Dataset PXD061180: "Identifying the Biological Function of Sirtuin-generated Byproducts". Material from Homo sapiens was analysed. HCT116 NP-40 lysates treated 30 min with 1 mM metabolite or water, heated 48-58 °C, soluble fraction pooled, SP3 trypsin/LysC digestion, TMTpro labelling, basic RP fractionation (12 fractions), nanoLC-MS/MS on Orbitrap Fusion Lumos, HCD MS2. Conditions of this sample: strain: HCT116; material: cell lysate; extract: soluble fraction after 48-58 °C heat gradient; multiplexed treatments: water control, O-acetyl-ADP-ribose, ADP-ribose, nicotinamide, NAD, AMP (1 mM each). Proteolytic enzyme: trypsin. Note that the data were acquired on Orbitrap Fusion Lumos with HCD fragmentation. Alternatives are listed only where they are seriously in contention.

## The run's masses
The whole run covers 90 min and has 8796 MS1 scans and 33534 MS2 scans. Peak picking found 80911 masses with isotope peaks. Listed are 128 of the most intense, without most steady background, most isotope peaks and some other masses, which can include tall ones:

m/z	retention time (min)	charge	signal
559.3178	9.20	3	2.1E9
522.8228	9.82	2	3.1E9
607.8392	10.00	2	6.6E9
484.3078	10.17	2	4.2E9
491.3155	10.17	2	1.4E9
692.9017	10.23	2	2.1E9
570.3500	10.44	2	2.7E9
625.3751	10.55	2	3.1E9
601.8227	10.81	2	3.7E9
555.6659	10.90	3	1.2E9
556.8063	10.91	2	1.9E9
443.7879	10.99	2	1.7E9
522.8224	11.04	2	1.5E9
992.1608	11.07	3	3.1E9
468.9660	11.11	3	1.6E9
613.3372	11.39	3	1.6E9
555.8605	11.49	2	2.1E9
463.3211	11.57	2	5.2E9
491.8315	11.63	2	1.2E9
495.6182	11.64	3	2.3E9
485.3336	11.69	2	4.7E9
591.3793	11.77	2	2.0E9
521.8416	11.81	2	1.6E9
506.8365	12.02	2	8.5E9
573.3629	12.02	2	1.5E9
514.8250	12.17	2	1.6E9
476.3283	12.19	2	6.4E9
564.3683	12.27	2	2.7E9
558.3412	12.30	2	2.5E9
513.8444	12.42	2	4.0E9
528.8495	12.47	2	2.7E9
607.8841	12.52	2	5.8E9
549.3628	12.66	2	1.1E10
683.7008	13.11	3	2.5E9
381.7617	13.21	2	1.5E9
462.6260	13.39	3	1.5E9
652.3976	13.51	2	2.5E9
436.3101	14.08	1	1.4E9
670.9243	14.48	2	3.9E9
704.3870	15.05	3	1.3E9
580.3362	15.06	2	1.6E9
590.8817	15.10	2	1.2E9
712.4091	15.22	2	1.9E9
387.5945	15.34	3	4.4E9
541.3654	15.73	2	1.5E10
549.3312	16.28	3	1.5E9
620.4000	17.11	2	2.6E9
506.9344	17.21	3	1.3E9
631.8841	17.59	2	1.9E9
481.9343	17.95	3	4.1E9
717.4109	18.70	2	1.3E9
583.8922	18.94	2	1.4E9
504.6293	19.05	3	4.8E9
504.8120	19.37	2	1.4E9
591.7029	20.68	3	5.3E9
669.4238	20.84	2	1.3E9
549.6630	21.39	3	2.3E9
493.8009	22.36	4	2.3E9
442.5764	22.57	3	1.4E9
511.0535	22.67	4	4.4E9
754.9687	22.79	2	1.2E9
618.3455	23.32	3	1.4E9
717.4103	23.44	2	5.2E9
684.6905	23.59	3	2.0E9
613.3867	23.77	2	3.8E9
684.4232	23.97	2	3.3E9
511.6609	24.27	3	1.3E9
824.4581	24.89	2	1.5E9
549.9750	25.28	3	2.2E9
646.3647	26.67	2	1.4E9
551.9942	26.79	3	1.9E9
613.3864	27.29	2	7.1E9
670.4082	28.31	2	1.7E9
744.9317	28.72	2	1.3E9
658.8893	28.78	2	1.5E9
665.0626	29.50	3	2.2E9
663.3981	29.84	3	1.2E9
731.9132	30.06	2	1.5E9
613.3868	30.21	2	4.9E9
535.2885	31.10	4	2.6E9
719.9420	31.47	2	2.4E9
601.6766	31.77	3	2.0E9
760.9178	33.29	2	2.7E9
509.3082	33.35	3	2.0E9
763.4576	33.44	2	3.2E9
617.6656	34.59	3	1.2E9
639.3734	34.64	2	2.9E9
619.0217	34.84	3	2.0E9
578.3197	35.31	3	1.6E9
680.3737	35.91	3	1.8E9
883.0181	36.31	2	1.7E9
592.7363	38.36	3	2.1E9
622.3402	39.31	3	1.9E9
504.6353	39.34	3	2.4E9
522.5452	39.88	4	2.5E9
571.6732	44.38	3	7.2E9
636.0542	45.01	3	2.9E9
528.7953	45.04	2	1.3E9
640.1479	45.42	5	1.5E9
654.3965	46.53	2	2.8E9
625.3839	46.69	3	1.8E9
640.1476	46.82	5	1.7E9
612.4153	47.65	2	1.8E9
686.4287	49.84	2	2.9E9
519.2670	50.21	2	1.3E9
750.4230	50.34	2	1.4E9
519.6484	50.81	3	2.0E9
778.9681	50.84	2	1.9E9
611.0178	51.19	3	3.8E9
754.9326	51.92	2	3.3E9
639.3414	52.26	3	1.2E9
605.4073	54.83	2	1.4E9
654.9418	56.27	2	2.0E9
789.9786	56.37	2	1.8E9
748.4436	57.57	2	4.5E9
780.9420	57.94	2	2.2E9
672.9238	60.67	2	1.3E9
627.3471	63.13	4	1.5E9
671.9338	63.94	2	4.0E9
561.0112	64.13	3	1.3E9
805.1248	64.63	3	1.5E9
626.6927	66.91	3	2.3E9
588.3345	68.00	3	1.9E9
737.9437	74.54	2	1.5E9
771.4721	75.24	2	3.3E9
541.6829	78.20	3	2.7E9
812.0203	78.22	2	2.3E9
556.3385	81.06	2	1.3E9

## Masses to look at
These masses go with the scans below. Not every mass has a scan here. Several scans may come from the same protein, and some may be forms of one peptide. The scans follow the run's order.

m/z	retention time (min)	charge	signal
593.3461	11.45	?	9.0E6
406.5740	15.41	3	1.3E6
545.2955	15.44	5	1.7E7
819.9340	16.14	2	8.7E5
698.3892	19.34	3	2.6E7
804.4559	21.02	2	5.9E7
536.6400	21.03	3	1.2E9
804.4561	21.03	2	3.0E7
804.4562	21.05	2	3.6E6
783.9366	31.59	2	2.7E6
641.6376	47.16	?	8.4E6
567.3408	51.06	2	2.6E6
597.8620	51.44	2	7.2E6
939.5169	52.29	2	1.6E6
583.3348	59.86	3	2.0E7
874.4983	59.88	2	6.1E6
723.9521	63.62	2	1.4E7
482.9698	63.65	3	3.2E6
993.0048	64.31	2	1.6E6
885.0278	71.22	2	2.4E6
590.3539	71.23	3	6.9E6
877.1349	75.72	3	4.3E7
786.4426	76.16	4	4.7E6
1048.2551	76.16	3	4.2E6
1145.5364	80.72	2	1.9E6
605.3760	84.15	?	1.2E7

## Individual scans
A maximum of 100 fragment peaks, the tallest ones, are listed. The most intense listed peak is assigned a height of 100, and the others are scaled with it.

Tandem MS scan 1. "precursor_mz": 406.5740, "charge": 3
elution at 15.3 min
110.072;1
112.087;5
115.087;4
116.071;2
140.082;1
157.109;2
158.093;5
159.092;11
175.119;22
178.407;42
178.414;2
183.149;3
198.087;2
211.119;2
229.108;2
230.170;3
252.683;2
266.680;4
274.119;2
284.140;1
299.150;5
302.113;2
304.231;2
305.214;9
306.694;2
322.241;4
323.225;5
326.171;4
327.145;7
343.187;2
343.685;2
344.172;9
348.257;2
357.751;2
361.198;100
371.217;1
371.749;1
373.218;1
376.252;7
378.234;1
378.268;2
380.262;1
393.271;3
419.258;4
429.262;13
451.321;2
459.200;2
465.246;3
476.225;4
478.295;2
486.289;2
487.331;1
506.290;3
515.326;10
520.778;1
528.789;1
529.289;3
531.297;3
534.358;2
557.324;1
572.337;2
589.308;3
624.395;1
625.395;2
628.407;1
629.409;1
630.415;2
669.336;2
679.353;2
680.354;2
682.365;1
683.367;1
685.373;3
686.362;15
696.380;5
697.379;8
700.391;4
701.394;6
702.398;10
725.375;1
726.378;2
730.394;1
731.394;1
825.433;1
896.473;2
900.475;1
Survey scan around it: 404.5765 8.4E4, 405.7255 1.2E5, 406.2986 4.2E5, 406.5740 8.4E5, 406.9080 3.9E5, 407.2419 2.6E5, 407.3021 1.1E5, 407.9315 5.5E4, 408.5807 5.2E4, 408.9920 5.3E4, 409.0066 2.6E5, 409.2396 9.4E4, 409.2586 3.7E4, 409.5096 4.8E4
Best hit: (tmtpro)-ARPLDWR
Estimated probability: 99%
Runners-up: nothing close
Protein: tRNA-splicing endonuclease subunit Sen34 (TSEN34, Q9BSV6)
Fragment ions:
ion	m/z
y2	361.198
y1	175.119
y5	686.362
b5^2+	429.262
immonium W	159.092
b2-NH3	515.326
y2-NH3	344.172
whole tag	305.214
b1	376.252
y1-NH3	158.093
immonium R-NH3	112.087
b2^2+	266.680
int(PLD)	326.171
y3	476.225
y4	589.308
y1-H2O	157.109
b3-NH3^2+	306.694
a1	348.257
int(DW-CO)	274.119
int(DW)	302.113
y3-NH3	459.200
y5^2+	343.685
y2-H2O	343.187
y5-NH3	669.336
b3	629.409
y6-NH3	825.433
b4^2+	371.749

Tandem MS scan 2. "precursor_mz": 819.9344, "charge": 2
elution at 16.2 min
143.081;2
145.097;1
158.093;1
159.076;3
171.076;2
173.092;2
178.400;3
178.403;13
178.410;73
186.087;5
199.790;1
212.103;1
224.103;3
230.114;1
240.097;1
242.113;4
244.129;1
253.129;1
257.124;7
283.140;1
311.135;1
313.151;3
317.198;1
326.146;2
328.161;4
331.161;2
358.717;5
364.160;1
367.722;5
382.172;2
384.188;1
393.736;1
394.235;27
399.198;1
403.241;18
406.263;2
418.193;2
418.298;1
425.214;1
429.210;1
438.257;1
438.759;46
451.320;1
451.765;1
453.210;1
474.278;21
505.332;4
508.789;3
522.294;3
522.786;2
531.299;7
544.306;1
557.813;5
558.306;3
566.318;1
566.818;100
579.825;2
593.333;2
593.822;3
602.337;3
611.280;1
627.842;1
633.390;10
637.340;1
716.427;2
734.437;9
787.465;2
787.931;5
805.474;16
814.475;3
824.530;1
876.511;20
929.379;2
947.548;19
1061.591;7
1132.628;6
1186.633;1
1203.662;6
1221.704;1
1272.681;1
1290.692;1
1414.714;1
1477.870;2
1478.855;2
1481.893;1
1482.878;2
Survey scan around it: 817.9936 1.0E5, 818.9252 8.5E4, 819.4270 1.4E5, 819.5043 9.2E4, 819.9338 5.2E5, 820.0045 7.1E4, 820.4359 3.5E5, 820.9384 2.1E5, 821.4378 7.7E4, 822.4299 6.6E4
Best hit: (tmtpro)-TVQTAAANAASTAAS
Estimated probability: 99%
Runners-up: nothing close
Protein: Secretory carrier-associated membrane protein 1 (SCAMP1, O15126)
Fragment ions:
ion	m/z
b6	876.511
b7	947.548
b5	805.474
b3	633.390
b4	734.437
b8	1061.591
int(AAN)	257.124
b9	1132.628
b10	1203.662
b2	505.332
int(AAAN)	328.161
y2-H2O	159.076
y4-H2O	331.161
b4-H2O	716.427
b1	406.263
b5-H2O	787.465
y5-H2O	418.193
y3-H2O	230.114
int(TAA)	244.129
b10-NH3	1186.633
b11	1290.692
b11-H2O	1272.681

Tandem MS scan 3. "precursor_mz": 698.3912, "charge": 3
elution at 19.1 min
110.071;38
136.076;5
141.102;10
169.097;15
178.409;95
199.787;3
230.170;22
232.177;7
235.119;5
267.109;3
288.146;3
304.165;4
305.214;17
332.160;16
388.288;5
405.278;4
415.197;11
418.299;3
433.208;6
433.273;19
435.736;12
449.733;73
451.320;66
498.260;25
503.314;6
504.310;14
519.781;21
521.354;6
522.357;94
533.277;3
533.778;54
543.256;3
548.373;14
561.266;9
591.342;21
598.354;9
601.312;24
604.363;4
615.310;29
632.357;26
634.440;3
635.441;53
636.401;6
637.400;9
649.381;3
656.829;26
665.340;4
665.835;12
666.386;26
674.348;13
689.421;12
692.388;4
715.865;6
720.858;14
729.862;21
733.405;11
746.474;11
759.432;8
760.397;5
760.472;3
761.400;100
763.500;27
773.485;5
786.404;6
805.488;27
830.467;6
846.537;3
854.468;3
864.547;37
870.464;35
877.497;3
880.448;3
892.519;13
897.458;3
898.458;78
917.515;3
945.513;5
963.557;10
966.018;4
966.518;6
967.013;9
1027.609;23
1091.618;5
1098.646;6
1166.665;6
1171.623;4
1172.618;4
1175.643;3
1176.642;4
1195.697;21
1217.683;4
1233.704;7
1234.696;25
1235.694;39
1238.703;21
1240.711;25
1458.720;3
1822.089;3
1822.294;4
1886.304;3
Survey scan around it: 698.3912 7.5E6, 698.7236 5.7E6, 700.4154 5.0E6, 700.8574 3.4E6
Best hit: (tmtpro)-PTEEHPAYTQIAK(tmtpro)
Estimated probability: 99%
Runners-up: nothing close
Protein: Secretory carrier-associated membrane protein 1 (SCAMP1, O15126)
Fragment ions:
ion	m/z
b4	761.400
y2	522.357
b5	898.458
b5^2+	449.733
y1	451.320
b7^2+	533.778
y3	635.441
immonium H	110.071
y5	864.547
a5	870.464
b8^2+	615.310
y4	763.500
b3	632.357
b9-H2O^2+	656.829
b6^2+	498.260
y6	1027.609
b10^2+	729.862
y8	1195.697
whole tag	305.214
int(PAY)	332.160
int(PA)	169.097
b10-H2O^2+	720.858
int(PAYTQI)	674.348
b9^2+	665.835
y4-NH3	746.474
a4	733.405
int(PA-CO)	141.102
int(PAYTQ)	561.266
y8^2+	598.354
b2	503.314
y7	1098.646
int(PAYT)	433.208
b11^2+	786.404
immonium Y	136.076
int(HP)	235.119
a3	604.363
prec-H2O^3+	692.388
b10	1458.720
y5-H2O	846.537
int(EH)	267.109
b5-H2O	880.448

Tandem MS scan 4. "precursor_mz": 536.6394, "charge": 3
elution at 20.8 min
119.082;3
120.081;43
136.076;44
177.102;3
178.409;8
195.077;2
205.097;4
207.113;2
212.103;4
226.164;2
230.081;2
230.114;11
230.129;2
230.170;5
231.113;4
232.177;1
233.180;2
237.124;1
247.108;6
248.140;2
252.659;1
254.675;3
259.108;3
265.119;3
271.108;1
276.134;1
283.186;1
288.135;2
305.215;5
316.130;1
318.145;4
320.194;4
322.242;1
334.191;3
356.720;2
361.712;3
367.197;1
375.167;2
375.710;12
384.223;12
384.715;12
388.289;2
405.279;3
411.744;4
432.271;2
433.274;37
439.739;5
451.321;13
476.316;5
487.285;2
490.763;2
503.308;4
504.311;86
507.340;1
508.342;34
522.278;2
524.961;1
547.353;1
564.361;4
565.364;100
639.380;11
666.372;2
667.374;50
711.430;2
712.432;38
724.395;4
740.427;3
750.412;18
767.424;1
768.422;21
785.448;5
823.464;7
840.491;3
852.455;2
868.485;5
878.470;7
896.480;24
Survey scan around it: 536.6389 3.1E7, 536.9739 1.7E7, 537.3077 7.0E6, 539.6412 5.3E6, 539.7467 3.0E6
Best hit: (tmtpro)-QAYTQFGGK(tmtpro)
Estimated probability: 99%
Runners-up: nothing close
Protein: Proteasome subunit alpha type-4 (PSMA4, P25789)
Fragment ions:
ion	m/z
y3	565.364
b2	504.311
b3	667.374
immonium Y	136.076
immonium F	120.081
y4	712.432
b1	433.274
y2	508.342
b5	896.480
b4	768.422
b4-H2O	750.412
y1	451.321
a3	639.380
int(TQ)	230.114
b5-H2O	878.470
y5-NH3	823.464
int(YT-H2O)	247.108
whole tag	305.215
a2	476.316
a5	868.485
int(FG)	205.097
int(TQ-H2O)	212.103
int(FG-CO)	177.102
int(YT)	265.119
y2^2+	254.675
a1	405.279
a4	740.427
y5	840.491
int(QF-CO)	248.140
b2-NH3	487.285
y4^2+	356.720
y1^2+	226.164
y3^2+	283.186
int(YT-CO)	237.124
y3-H2O	547.353
int(QF)	276.134

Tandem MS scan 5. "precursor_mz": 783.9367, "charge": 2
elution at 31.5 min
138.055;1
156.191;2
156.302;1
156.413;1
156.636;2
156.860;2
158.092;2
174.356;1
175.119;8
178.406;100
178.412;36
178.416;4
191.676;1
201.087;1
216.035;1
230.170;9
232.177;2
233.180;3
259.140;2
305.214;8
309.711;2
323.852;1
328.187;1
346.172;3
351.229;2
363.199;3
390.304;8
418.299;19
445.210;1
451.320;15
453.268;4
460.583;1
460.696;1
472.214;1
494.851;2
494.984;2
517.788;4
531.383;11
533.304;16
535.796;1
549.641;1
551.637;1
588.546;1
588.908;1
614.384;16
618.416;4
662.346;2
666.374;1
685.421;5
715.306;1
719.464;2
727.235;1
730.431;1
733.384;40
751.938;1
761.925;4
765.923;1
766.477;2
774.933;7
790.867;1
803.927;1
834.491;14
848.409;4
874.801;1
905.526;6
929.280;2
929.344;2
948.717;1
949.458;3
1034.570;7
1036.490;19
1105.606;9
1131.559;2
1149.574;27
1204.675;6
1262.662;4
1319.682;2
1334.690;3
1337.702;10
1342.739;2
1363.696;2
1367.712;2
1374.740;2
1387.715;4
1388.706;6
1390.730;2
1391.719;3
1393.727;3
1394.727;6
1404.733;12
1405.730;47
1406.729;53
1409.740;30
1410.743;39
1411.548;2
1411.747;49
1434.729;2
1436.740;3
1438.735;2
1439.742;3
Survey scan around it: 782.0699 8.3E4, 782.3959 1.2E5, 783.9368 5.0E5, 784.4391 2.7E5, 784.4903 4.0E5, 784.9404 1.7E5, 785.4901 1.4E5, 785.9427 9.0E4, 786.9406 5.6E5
Best hit: (tmtpro)-LLSTDAEAVSTR
Estimated probability: 99%
Runners-up: nothing close
Protein: Transcription initiation factor TFIID subunit 7 (TAF7, Q15545)
Fragment ions:
ion	m/z
y7	733.384
y11	1149.574
y10	1036.490
b1	418.299
y5	533.304
b5	834.491
b2	531.383
b8	1105.606
a1	390.304
y1	175.119
whole tag	305.214
b7	1034.570
prec-H2O^2+	774.933
b9	1204.675
b6	905.526
y8	848.409
b3	618.416
y9	949.458
y3	363.199
y3-NH3	346.172
y11-H2O	1131.559
y1-NH3	158.092
b11-H2O	1374.740
b4	719.464
y2-NH3	259.140
y6	662.346

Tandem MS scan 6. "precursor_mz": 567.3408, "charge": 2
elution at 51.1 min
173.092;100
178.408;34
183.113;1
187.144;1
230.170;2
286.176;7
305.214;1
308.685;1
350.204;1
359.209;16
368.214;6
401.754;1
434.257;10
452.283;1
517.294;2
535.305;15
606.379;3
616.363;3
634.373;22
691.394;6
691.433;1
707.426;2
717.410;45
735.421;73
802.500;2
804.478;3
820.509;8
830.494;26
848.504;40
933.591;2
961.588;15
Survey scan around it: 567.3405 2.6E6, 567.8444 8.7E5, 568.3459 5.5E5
Best hit: (tmtpro)-ETVTILPG
Estimated probability: 99%
Runners-up: nothing close
Protein: Succinyl-CoA:3-ketoacid coenzyme A transferase 1, mitochondrial (OXCT1, P55809)
Fragment ions:
ion	m/z
y2	173.092
b4	735.421
b4-H2O	717.410
b5	848.504
b5-H2O	830.494
b3	634.373
b6	961.588
b2	535.305
b1	434.257
a5	820.509
y3	286.176
a3	606.379
b3-H2O	616.363
a4	707.426
a6	933.591
b2-H2O	517.294
whole tag	305.214

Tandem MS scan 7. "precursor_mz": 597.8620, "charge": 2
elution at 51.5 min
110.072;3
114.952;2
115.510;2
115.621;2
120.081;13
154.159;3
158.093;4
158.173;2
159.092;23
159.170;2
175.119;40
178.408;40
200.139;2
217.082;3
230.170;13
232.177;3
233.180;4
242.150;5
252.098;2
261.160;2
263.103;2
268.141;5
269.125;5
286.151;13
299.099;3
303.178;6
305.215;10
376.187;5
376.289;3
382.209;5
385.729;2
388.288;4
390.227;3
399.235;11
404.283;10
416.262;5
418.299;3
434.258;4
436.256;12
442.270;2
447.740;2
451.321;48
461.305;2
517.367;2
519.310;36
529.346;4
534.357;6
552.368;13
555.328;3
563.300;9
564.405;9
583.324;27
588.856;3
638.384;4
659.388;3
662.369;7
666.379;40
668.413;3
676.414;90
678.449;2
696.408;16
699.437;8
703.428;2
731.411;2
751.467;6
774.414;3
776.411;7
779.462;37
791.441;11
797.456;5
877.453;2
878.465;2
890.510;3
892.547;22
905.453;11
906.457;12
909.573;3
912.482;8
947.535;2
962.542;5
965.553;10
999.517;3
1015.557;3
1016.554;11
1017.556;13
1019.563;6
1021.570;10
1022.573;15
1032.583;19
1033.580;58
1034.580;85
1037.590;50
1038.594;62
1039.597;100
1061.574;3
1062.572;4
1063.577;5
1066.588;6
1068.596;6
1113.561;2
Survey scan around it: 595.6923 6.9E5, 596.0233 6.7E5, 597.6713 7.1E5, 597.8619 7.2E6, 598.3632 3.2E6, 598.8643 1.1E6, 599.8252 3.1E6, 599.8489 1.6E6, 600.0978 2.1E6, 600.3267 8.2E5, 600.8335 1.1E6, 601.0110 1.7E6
Best hit: (tmtpro)-VDFILQR
Estimated probability: 99%
Runners-up: nothing close
Protein: Protein KHNYN (KHNYN, O15037)
Fragment ions:
ion	m/z
y5	676.414
y1	175.119
b3	666.379
b4	779.462
b2	519.310
b5	892.547
y2-NH3	286.151
immonium F	120.081
y6	791.441
y3-NH3	399.235
whole tag	305.215
b1	404.283
a4	751.467
y2	303.178
y3	416.262
int(DFI)	376.187
y4	529.346
y1-NH3	158.093
a3	638.384
a1	376.289
y6-NH3	774.414
y5-NH3	659.388
prec-H2O^2+	588.856

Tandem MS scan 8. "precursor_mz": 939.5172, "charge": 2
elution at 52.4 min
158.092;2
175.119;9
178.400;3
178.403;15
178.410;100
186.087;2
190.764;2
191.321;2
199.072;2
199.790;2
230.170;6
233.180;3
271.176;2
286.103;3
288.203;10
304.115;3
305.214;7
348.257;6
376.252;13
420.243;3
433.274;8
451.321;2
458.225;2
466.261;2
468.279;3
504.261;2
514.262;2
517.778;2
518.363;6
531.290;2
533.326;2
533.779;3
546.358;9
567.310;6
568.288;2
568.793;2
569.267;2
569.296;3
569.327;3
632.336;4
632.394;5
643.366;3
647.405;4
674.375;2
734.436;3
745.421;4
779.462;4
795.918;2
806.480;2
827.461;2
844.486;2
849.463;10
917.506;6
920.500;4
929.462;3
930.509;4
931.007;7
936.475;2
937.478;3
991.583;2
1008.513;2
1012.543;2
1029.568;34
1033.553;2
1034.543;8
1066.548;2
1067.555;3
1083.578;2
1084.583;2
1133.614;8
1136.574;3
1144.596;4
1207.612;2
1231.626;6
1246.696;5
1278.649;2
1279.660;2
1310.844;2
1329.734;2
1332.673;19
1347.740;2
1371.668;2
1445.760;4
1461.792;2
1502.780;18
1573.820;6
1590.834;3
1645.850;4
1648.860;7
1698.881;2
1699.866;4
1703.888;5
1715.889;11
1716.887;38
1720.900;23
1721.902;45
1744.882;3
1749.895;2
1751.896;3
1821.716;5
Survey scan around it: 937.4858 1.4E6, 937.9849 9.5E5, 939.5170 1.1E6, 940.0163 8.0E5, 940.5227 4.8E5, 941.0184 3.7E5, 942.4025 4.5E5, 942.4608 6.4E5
Best hit: (tmtpro)-AGITSDANVLTNELR
Estimated probability: 99%
Runners-up: nothing close
Protein: Proteasome subunit alpha type-4 (PSMA4, P25789)
Fragment ions:
ion	m/z
y9	1029.568
y12	1332.673
y14	1502.780
b1	376.252
y2	288.203
b6	849.463
b3	546.358
y1	175.119
b2	433.274
b8	1034.543
b9	1133.614
whole tag	305.214
prec-NH3^2+	931.007
y11	1231.626
a1	348.257
a3	518.363
b10	1246.696
y6	745.421
prec-H2O^2+	930.509
b4	647.405
y13	1445.760
y10	1144.596
y5	632.336
b7	920.500
b13	1590.834
b5	734.436
int(TSD-H2O)	286.103
int(TSD)	304.115
y7	844.486
y4	531.290
y4-NH3	514.262
b12	1461.792
b11	1347.740
y1-NH3	158.092
y2-NH3	271.176
int(LTNE)	458.225
y9-NH3	1012.543
y7-NH3	827.461
b11-H2O	1329.734

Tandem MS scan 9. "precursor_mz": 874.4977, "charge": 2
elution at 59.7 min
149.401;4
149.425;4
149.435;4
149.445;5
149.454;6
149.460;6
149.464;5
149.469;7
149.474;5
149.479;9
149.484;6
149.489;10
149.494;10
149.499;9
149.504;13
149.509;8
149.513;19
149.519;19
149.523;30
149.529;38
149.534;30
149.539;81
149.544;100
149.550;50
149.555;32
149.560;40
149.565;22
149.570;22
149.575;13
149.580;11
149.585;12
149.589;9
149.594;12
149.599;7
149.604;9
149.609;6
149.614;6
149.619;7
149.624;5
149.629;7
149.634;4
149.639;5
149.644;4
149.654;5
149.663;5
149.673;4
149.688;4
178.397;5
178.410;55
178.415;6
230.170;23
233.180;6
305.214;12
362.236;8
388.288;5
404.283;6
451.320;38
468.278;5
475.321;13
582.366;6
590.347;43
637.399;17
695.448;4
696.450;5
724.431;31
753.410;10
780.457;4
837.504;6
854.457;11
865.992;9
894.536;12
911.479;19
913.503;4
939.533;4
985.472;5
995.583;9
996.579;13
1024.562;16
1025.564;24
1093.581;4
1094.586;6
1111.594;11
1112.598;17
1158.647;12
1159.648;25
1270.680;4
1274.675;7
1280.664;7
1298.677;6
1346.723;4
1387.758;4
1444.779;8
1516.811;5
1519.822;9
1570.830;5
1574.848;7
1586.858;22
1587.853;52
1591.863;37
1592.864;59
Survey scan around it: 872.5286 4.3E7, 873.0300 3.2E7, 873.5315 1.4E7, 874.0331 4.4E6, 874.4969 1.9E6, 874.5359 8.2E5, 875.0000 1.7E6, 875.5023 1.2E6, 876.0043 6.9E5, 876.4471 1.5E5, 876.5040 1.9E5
Best hit: (tmtpro)-GLDYTGISWK(tmtpro)
Estimated probability: 99%
Runners-up: nothing close
Protein: Xaa-Pro aminopeptidase 1 (XPNPEP1, Q9NQW7)
Fragment ions:
ion	m/z
b3	590.347
y1	451.320
y3	724.431
b6	911.479
y2	637.399
b7	1024.562
b2	475.321
y5	894.536
y7	1158.647
whole tag	305.214
b8	1111.594
b5	854.457
b4	753.410
y6	995.583
b1	362.236
b8-H2O	1093.581

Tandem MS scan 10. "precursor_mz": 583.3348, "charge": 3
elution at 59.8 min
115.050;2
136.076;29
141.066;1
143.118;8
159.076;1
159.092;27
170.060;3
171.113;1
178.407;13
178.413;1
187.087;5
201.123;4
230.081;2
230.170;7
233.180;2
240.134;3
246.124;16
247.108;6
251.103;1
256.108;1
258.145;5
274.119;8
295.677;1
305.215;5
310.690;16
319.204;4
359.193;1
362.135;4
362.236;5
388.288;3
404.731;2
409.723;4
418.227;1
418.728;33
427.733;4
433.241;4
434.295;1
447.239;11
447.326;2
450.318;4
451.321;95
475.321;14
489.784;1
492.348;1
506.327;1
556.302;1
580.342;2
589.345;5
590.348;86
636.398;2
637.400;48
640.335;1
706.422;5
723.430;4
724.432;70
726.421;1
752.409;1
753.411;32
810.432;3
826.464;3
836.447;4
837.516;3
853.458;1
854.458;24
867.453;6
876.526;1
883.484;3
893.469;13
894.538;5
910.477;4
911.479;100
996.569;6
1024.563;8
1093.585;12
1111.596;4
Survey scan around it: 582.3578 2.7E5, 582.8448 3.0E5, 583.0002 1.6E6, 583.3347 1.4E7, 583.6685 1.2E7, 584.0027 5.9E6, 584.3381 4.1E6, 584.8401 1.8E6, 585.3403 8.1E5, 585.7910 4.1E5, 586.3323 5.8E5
The same neutral mass as scan 9, at another charge and at about the same time. Shared peaks include scan 9's b5, b6, b7, b8, y1, y2, y3 and y5.
Best hit: (tmtpro)-GLDYTGISWK(tmtpro)
Estimated probability: 99%
Runners-up: nothing close
Protein: Xaa-Pro aminopeptidase 1 (XPNPEP1, Q9NQW7)
Fragment ions:
ion	m/z
b6	911.479
y1	451.321
b3	590.348
y3	724.432
y2	637.400
b4	753.411
immonium Y	136.076
immonium W	159.092
b5	854.458
y2-NH3^2+	310.690
int(SW-CO)	246.124
b2	475.321
b6-H2O	893.469
b8-H2O	1093.585
b7	1024.563
int(GI-CO)	143.118
int(SW)	274.119
a7	996.569
y5	894.538
int(GIS)	258.145
b1	362.236
whole tag	305.215
y3-H2O	706.422
b8	1111.596
b5-H2O	836.447
y2^2+	319.204
int(IS)	201.123
y4	837.516
a5	826.464
a6	883.484
int(GIS-H2O)	240.134
a2	447.326
int(TG-H2O)	141.066
int(SW-H2O)	256.108
y5-H2O	876.526
int(TGIS)	359.193
int(TG)	159.076
int(GI)	171.113
y6-NH3^2+	489.784
y1-NH3	434.295

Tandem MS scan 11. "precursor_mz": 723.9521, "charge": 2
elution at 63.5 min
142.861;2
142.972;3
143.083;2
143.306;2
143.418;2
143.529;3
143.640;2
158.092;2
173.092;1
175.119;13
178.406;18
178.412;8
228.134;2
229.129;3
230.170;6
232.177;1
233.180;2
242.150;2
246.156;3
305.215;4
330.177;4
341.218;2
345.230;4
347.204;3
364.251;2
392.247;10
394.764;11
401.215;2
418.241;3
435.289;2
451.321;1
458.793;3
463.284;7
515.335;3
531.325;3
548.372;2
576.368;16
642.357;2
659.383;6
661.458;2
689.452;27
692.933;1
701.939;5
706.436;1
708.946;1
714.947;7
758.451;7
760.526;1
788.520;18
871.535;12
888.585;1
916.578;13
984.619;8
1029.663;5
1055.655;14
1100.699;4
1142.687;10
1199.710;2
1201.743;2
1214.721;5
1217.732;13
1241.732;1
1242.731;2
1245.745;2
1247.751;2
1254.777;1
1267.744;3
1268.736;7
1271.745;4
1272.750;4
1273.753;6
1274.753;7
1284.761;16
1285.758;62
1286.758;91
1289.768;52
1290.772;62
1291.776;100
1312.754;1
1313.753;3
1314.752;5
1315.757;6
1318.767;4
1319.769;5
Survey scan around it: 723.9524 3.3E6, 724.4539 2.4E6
Best hit: (tmtpro)-SALLVQLATAR
Estimated probability: 99%
Runners-up: nothing close
Protein: tRNA-splicing endonuclease subunit Sen34 (TSEN34, Q9BSV6)
Fragment ions:
ion	m/z
b4	689.452
b5	788.520
b3	576.368
y10	1055.655
b6	916.578
y1	175.119
y8	871.535
b1	392.247
y9	984.619
prec-H2O^2+	714.947
b2	463.284
y7	758.451
y6	659.383
b7	1029.663
b8	1100.699
whole tag	305.215
y3-NH3	330.177
y3	347.204
y2	246.156
y4	418.241
y2-NH3	229.129
y5	531.325
y1-NH3	158.092
int(LVQ)	341.218
a2	435.289
y4-NH3	401.215
a3	548.372
a4	661.458
y6-NH3	642.357
a1	364.251
b9	1201.743
b10-H2O	1254.777
a6	888.585
a5	760.526

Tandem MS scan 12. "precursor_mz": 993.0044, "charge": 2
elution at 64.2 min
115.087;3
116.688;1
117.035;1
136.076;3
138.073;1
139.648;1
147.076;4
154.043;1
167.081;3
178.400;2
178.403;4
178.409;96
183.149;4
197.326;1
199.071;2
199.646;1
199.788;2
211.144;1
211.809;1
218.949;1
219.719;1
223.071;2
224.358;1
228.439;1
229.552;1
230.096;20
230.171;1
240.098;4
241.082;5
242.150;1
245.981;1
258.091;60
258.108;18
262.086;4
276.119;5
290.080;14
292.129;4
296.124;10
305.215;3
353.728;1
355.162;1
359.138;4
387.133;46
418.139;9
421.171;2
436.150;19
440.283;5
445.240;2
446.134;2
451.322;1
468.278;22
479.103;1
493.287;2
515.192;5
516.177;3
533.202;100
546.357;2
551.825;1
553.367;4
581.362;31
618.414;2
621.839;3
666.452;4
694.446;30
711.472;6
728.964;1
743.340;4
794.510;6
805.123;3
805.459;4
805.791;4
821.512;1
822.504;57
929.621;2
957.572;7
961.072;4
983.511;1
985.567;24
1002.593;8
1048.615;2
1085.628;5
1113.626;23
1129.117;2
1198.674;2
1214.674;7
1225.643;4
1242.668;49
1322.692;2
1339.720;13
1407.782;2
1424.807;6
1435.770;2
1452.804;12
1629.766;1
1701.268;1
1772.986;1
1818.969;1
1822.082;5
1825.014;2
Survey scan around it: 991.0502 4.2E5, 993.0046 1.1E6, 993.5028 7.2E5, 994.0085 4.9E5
Best hit: (tmtpro)-YLLQYQEPIPC(cam)EQ
Estimated probability: 99%
Runners-up: nothing close
Protein: Proteasome subunit alpha type-4 (PSMA4, P25789)
Fragment ions:
ion	m/z
y4	533.202
int(PC(cam))	258.091
b4	822.504
b7	1242.668
int(PC(cam)E)	387.133
b2	581.362
b3	694.446
b5	985.567
b6	1113.626
b1	468.278
int(PC(cam)-CO)	230.096
y3	436.150
y2-H2O	258.108
int(C(cam)E)	290.080
b8	1339.720
b9	1452.804
y3-H2O	418.139
a7	1214.674
a5	957.572
a4	794.510
a9	1424.807
y4-H2O	515.192
y2	276.119
a1	440.283
a6	1085.628
int(PI-CO)	183.149
int(QY)	292.129
a2	553.367
b7-NH3	1225.643
y6	743.340
a3	666.452
int(C(cam)E-CO)	262.086
y1	147.076
immonium Y	136.076
whole tag	305.215
y4-NH3	516.177
b9-NH3	1435.770
int(YQE)	421.171
b8-NH3	1322.692
int(LQ)	242.150
int(QEP)	355.162
int(PI)	211.144

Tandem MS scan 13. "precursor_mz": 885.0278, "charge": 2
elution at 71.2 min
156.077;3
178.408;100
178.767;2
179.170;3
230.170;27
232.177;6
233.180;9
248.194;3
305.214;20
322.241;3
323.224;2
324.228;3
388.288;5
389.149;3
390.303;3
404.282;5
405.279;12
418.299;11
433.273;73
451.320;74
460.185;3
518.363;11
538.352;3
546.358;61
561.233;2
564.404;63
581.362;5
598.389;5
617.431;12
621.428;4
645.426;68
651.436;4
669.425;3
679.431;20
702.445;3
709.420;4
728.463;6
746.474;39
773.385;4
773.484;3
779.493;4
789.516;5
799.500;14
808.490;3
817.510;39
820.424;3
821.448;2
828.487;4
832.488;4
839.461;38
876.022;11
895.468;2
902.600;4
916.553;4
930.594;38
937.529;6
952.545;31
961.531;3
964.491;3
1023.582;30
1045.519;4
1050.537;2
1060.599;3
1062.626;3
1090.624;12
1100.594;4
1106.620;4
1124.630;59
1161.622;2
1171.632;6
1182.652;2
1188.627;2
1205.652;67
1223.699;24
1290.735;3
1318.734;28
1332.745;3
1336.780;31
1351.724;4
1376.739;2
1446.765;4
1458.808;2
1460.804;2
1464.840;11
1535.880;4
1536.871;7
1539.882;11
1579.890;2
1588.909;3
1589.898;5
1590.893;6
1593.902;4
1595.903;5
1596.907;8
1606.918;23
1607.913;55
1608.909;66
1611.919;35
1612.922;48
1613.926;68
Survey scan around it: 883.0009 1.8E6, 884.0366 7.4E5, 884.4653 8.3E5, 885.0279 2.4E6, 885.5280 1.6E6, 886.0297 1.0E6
Best hit: (tmtpro)-QLVTALC(cam)DIK(tmtpro)
Estimated probability: 99%
Runners-up: nothing close
Protein: Proteasome subunit alpha type-4 (PSMA4, P25789)
Fragment ions:
ion	m/z
y1	451.320
b1	433.273
b3	645.426
b8	1205.652
y2	564.404
b2	546.358
y7	1124.630
b4	746.474
b5	817.510
b6	930.594
y4	839.461
y5	952.545
y9	1336.780
y6	1023.582
b9	1318.734
y8	1223.699
y3	679.431
whole tag	305.214
b5-H2O	799.500
a1	405.279
a3	617.431
b7	1090.624
prec-H2O^2+	876.022
a2	518.363
b4-H2O	728.463
a5	789.516
a6	902.600
y7-H2O	1106.620
a9	1290.735
int(ALC(cam)D)	460.185
a7	1062.626
int(LC(cam)D)	389.149
b8-NH3	1188.627
y4-H2O	821.448

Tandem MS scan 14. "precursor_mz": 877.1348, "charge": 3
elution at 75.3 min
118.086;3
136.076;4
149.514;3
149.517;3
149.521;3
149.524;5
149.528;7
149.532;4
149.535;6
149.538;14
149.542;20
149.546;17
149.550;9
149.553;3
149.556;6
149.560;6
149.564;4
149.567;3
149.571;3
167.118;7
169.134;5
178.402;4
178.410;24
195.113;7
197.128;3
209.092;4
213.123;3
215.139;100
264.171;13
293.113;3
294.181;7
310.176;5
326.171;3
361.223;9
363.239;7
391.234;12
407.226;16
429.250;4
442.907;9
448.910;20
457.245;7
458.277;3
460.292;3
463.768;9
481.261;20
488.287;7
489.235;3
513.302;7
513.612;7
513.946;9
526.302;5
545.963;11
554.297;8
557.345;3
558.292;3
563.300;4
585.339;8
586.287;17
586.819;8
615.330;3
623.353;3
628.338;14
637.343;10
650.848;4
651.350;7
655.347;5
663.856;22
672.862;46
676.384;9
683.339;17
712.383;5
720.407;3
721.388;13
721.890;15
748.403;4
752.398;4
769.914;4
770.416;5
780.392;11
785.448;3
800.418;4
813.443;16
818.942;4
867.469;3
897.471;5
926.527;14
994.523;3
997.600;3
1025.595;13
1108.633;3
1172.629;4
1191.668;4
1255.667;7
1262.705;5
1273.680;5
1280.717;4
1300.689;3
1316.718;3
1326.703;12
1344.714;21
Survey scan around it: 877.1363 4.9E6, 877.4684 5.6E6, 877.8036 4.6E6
Best hit: unidentified

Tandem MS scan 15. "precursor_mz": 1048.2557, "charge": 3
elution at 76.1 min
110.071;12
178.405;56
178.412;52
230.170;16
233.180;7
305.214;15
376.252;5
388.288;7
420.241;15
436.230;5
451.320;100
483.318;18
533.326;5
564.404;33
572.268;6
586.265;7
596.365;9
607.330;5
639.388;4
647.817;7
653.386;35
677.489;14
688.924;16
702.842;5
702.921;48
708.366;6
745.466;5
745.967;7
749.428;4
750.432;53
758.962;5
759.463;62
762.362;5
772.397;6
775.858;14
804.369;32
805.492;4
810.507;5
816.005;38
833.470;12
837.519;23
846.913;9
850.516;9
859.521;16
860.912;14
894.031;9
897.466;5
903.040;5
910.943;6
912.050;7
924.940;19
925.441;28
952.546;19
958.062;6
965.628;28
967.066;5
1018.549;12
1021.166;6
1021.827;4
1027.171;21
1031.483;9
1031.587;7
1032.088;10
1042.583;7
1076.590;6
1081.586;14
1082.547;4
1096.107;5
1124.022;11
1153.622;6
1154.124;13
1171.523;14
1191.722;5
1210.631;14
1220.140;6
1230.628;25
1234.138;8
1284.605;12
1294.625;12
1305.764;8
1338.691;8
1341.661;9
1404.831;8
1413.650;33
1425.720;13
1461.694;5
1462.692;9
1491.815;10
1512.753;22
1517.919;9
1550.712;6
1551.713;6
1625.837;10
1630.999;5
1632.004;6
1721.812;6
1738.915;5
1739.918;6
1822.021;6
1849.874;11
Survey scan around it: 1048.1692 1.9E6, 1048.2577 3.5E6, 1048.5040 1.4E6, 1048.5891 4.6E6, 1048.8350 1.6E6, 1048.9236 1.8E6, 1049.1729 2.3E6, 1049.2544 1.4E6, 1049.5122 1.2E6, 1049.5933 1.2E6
Best hit: (tmtpro)-DLK(tmtpro)PENVLLSSQEEDC(cam)LIK(tmtpro)
Estimated probability: 99%
Runners-up: nothing close
Protein: Serine/threonine-protein kinase Chk2 (CHEK2, O96017)
Fragment ions:
ion	m/z
y1	451.320
b8^2+	759.463
b7^2+	702.921
b9^2+	816.005
b6^2+	653.386
y2	564.404
b3	965.628
y4	837.519
y10	1512.753
y5	952.546
b3^2+	483.318
b10^2+	859.521
b1	420.241
whole tag	305.214
y3	677.489
y7	1210.631
y6	1081.586
b15^2+ iso1	1154.124
y9	1425.720
b13^2+ iso1	1032.088
y11	1625.837
b11-H2O^2+	894.031
b10-H2O^2+	850.516
b8	1517.919
b5^2+	596.365
b7	1404.831
b6	1305.764
y8	1338.691
prec-NH3^3+	1042.583
b13^2+	1031.587
b9 iso1	1632.004
y12 iso1	1739.918
b12-H2O^2+	958.062
b15^2+	1153.622
b11^2+	903.040
b9	1630.999
b2	533.326
y12	1738.915
b12^2+	967.066
b5	1191.722
b14^2+	1096.107

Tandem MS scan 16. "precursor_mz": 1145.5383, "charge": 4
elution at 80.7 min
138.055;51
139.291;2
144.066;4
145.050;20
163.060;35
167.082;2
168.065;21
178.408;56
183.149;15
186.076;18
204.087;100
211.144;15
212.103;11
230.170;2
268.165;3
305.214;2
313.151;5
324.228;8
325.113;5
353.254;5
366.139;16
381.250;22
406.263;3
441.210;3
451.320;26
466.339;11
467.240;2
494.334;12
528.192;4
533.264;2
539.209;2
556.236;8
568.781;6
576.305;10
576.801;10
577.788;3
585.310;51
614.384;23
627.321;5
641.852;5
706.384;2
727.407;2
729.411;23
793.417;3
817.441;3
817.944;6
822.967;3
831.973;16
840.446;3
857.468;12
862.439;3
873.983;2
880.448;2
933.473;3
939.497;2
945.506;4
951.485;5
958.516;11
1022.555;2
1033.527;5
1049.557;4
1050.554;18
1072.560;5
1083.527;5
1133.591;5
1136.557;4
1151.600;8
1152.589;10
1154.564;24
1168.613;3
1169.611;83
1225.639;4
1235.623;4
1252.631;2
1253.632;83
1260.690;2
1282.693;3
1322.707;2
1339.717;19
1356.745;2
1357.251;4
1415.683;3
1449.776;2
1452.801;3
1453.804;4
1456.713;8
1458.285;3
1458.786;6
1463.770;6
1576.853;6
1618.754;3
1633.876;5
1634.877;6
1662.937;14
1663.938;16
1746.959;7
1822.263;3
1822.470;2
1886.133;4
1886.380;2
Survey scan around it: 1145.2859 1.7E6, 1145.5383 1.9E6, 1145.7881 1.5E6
Best hit: no peptide assigned

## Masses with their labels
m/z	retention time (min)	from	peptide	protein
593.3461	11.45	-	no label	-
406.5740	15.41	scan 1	(tmtpro)-ARPLDWR	TSEN34
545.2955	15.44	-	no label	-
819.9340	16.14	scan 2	(tmtpro)-TVQTAAANAASTAAS	SCAMP1
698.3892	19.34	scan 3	(tmtpro)-PTEEHPAYTQIAK(tmtpro)	SCAMP1
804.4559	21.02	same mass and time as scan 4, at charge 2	(tmtpro)-QAYTQFGGK(tmtpro)	PSMA4
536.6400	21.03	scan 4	(tmtpro)-QAYTQFGGK(tmtpro)	PSMA4
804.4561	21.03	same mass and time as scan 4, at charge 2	(tmtpro)-QAYTQFGGK(tmtpro)	PSMA4
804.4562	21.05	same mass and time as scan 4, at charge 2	(tmtpro)-QAYTQFGGK(tmtpro)	PSMA4
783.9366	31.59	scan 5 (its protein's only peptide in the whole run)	(tmtpro)-LLSTDAEAVSTR	TAF7 (rests on one peptide)
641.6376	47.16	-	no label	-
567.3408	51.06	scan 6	(tmtpro)-ETVTILPG	OXCT1
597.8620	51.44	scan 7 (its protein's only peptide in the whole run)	(tmtpro)-VDFILQR	KHNYN (rests on one peptide)
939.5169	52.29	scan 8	(tmtpro)-AGITSDANVLTNELR	PSMA4
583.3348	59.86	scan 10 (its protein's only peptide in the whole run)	(tmtpro)-GLDYTGISWK(tmtpro)	XPNPEP1 (rests on one peptide)
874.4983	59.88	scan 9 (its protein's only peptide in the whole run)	(tmtpro)-GLDYTGISWK(tmtpro)	XPNPEP1 (rests on one peptide)
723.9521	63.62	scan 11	(tmtpro)-SALLVQLATAR	TSEN34
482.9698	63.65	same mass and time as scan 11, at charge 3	(tmtpro)-SALLVQLATAR	TSEN34
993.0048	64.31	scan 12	(tmtpro)-YLLQYQEPIPC(cam)EQ	PSMA4
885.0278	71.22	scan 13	(tmtpro)-QLVTALC(cam)DIK(tmtpro)	PSMA4
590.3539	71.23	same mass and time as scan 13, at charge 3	(tmtpro)-QLVTALC(cam)DIK(tmtpro)	PSMA4
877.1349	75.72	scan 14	no label	-
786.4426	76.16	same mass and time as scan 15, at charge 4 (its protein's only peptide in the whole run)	(tmtpro)-DLK(tmtpro)PENVLLSSQEEDC(cam)LIK(tmtpro)	CHEK2 (rests on one peptide)
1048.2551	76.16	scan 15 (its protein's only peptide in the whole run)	(tmtpro)-DLK(tmtpro)PENVLLSSQEEDC(cam)LIK(tmtpro)	CHEK2 (rests on one peptide)
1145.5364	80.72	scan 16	no label	-
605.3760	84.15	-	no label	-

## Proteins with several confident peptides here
- Scans 1 and 11: 2 peptides of tRNA-splicing endonuclease subunit Sen34 (TSEN34, Q9BSV6). These scans cover residues 181-191 and 197-203 of its 310 residues.
- Scans 2 and 3: 2 peptides of Secretory carrier-associated membrane protein 1 (SCAMP1, O15126). These scans cover residues 66-78 and 312-326 of its 338 residues.
- Scans 4, 8, 12 and 13: 4 peptides of Proteasome subunit alpha type-4 (PSMA4, P25789). These scans cover residues 77-91 and 97-127 of its 261 residues.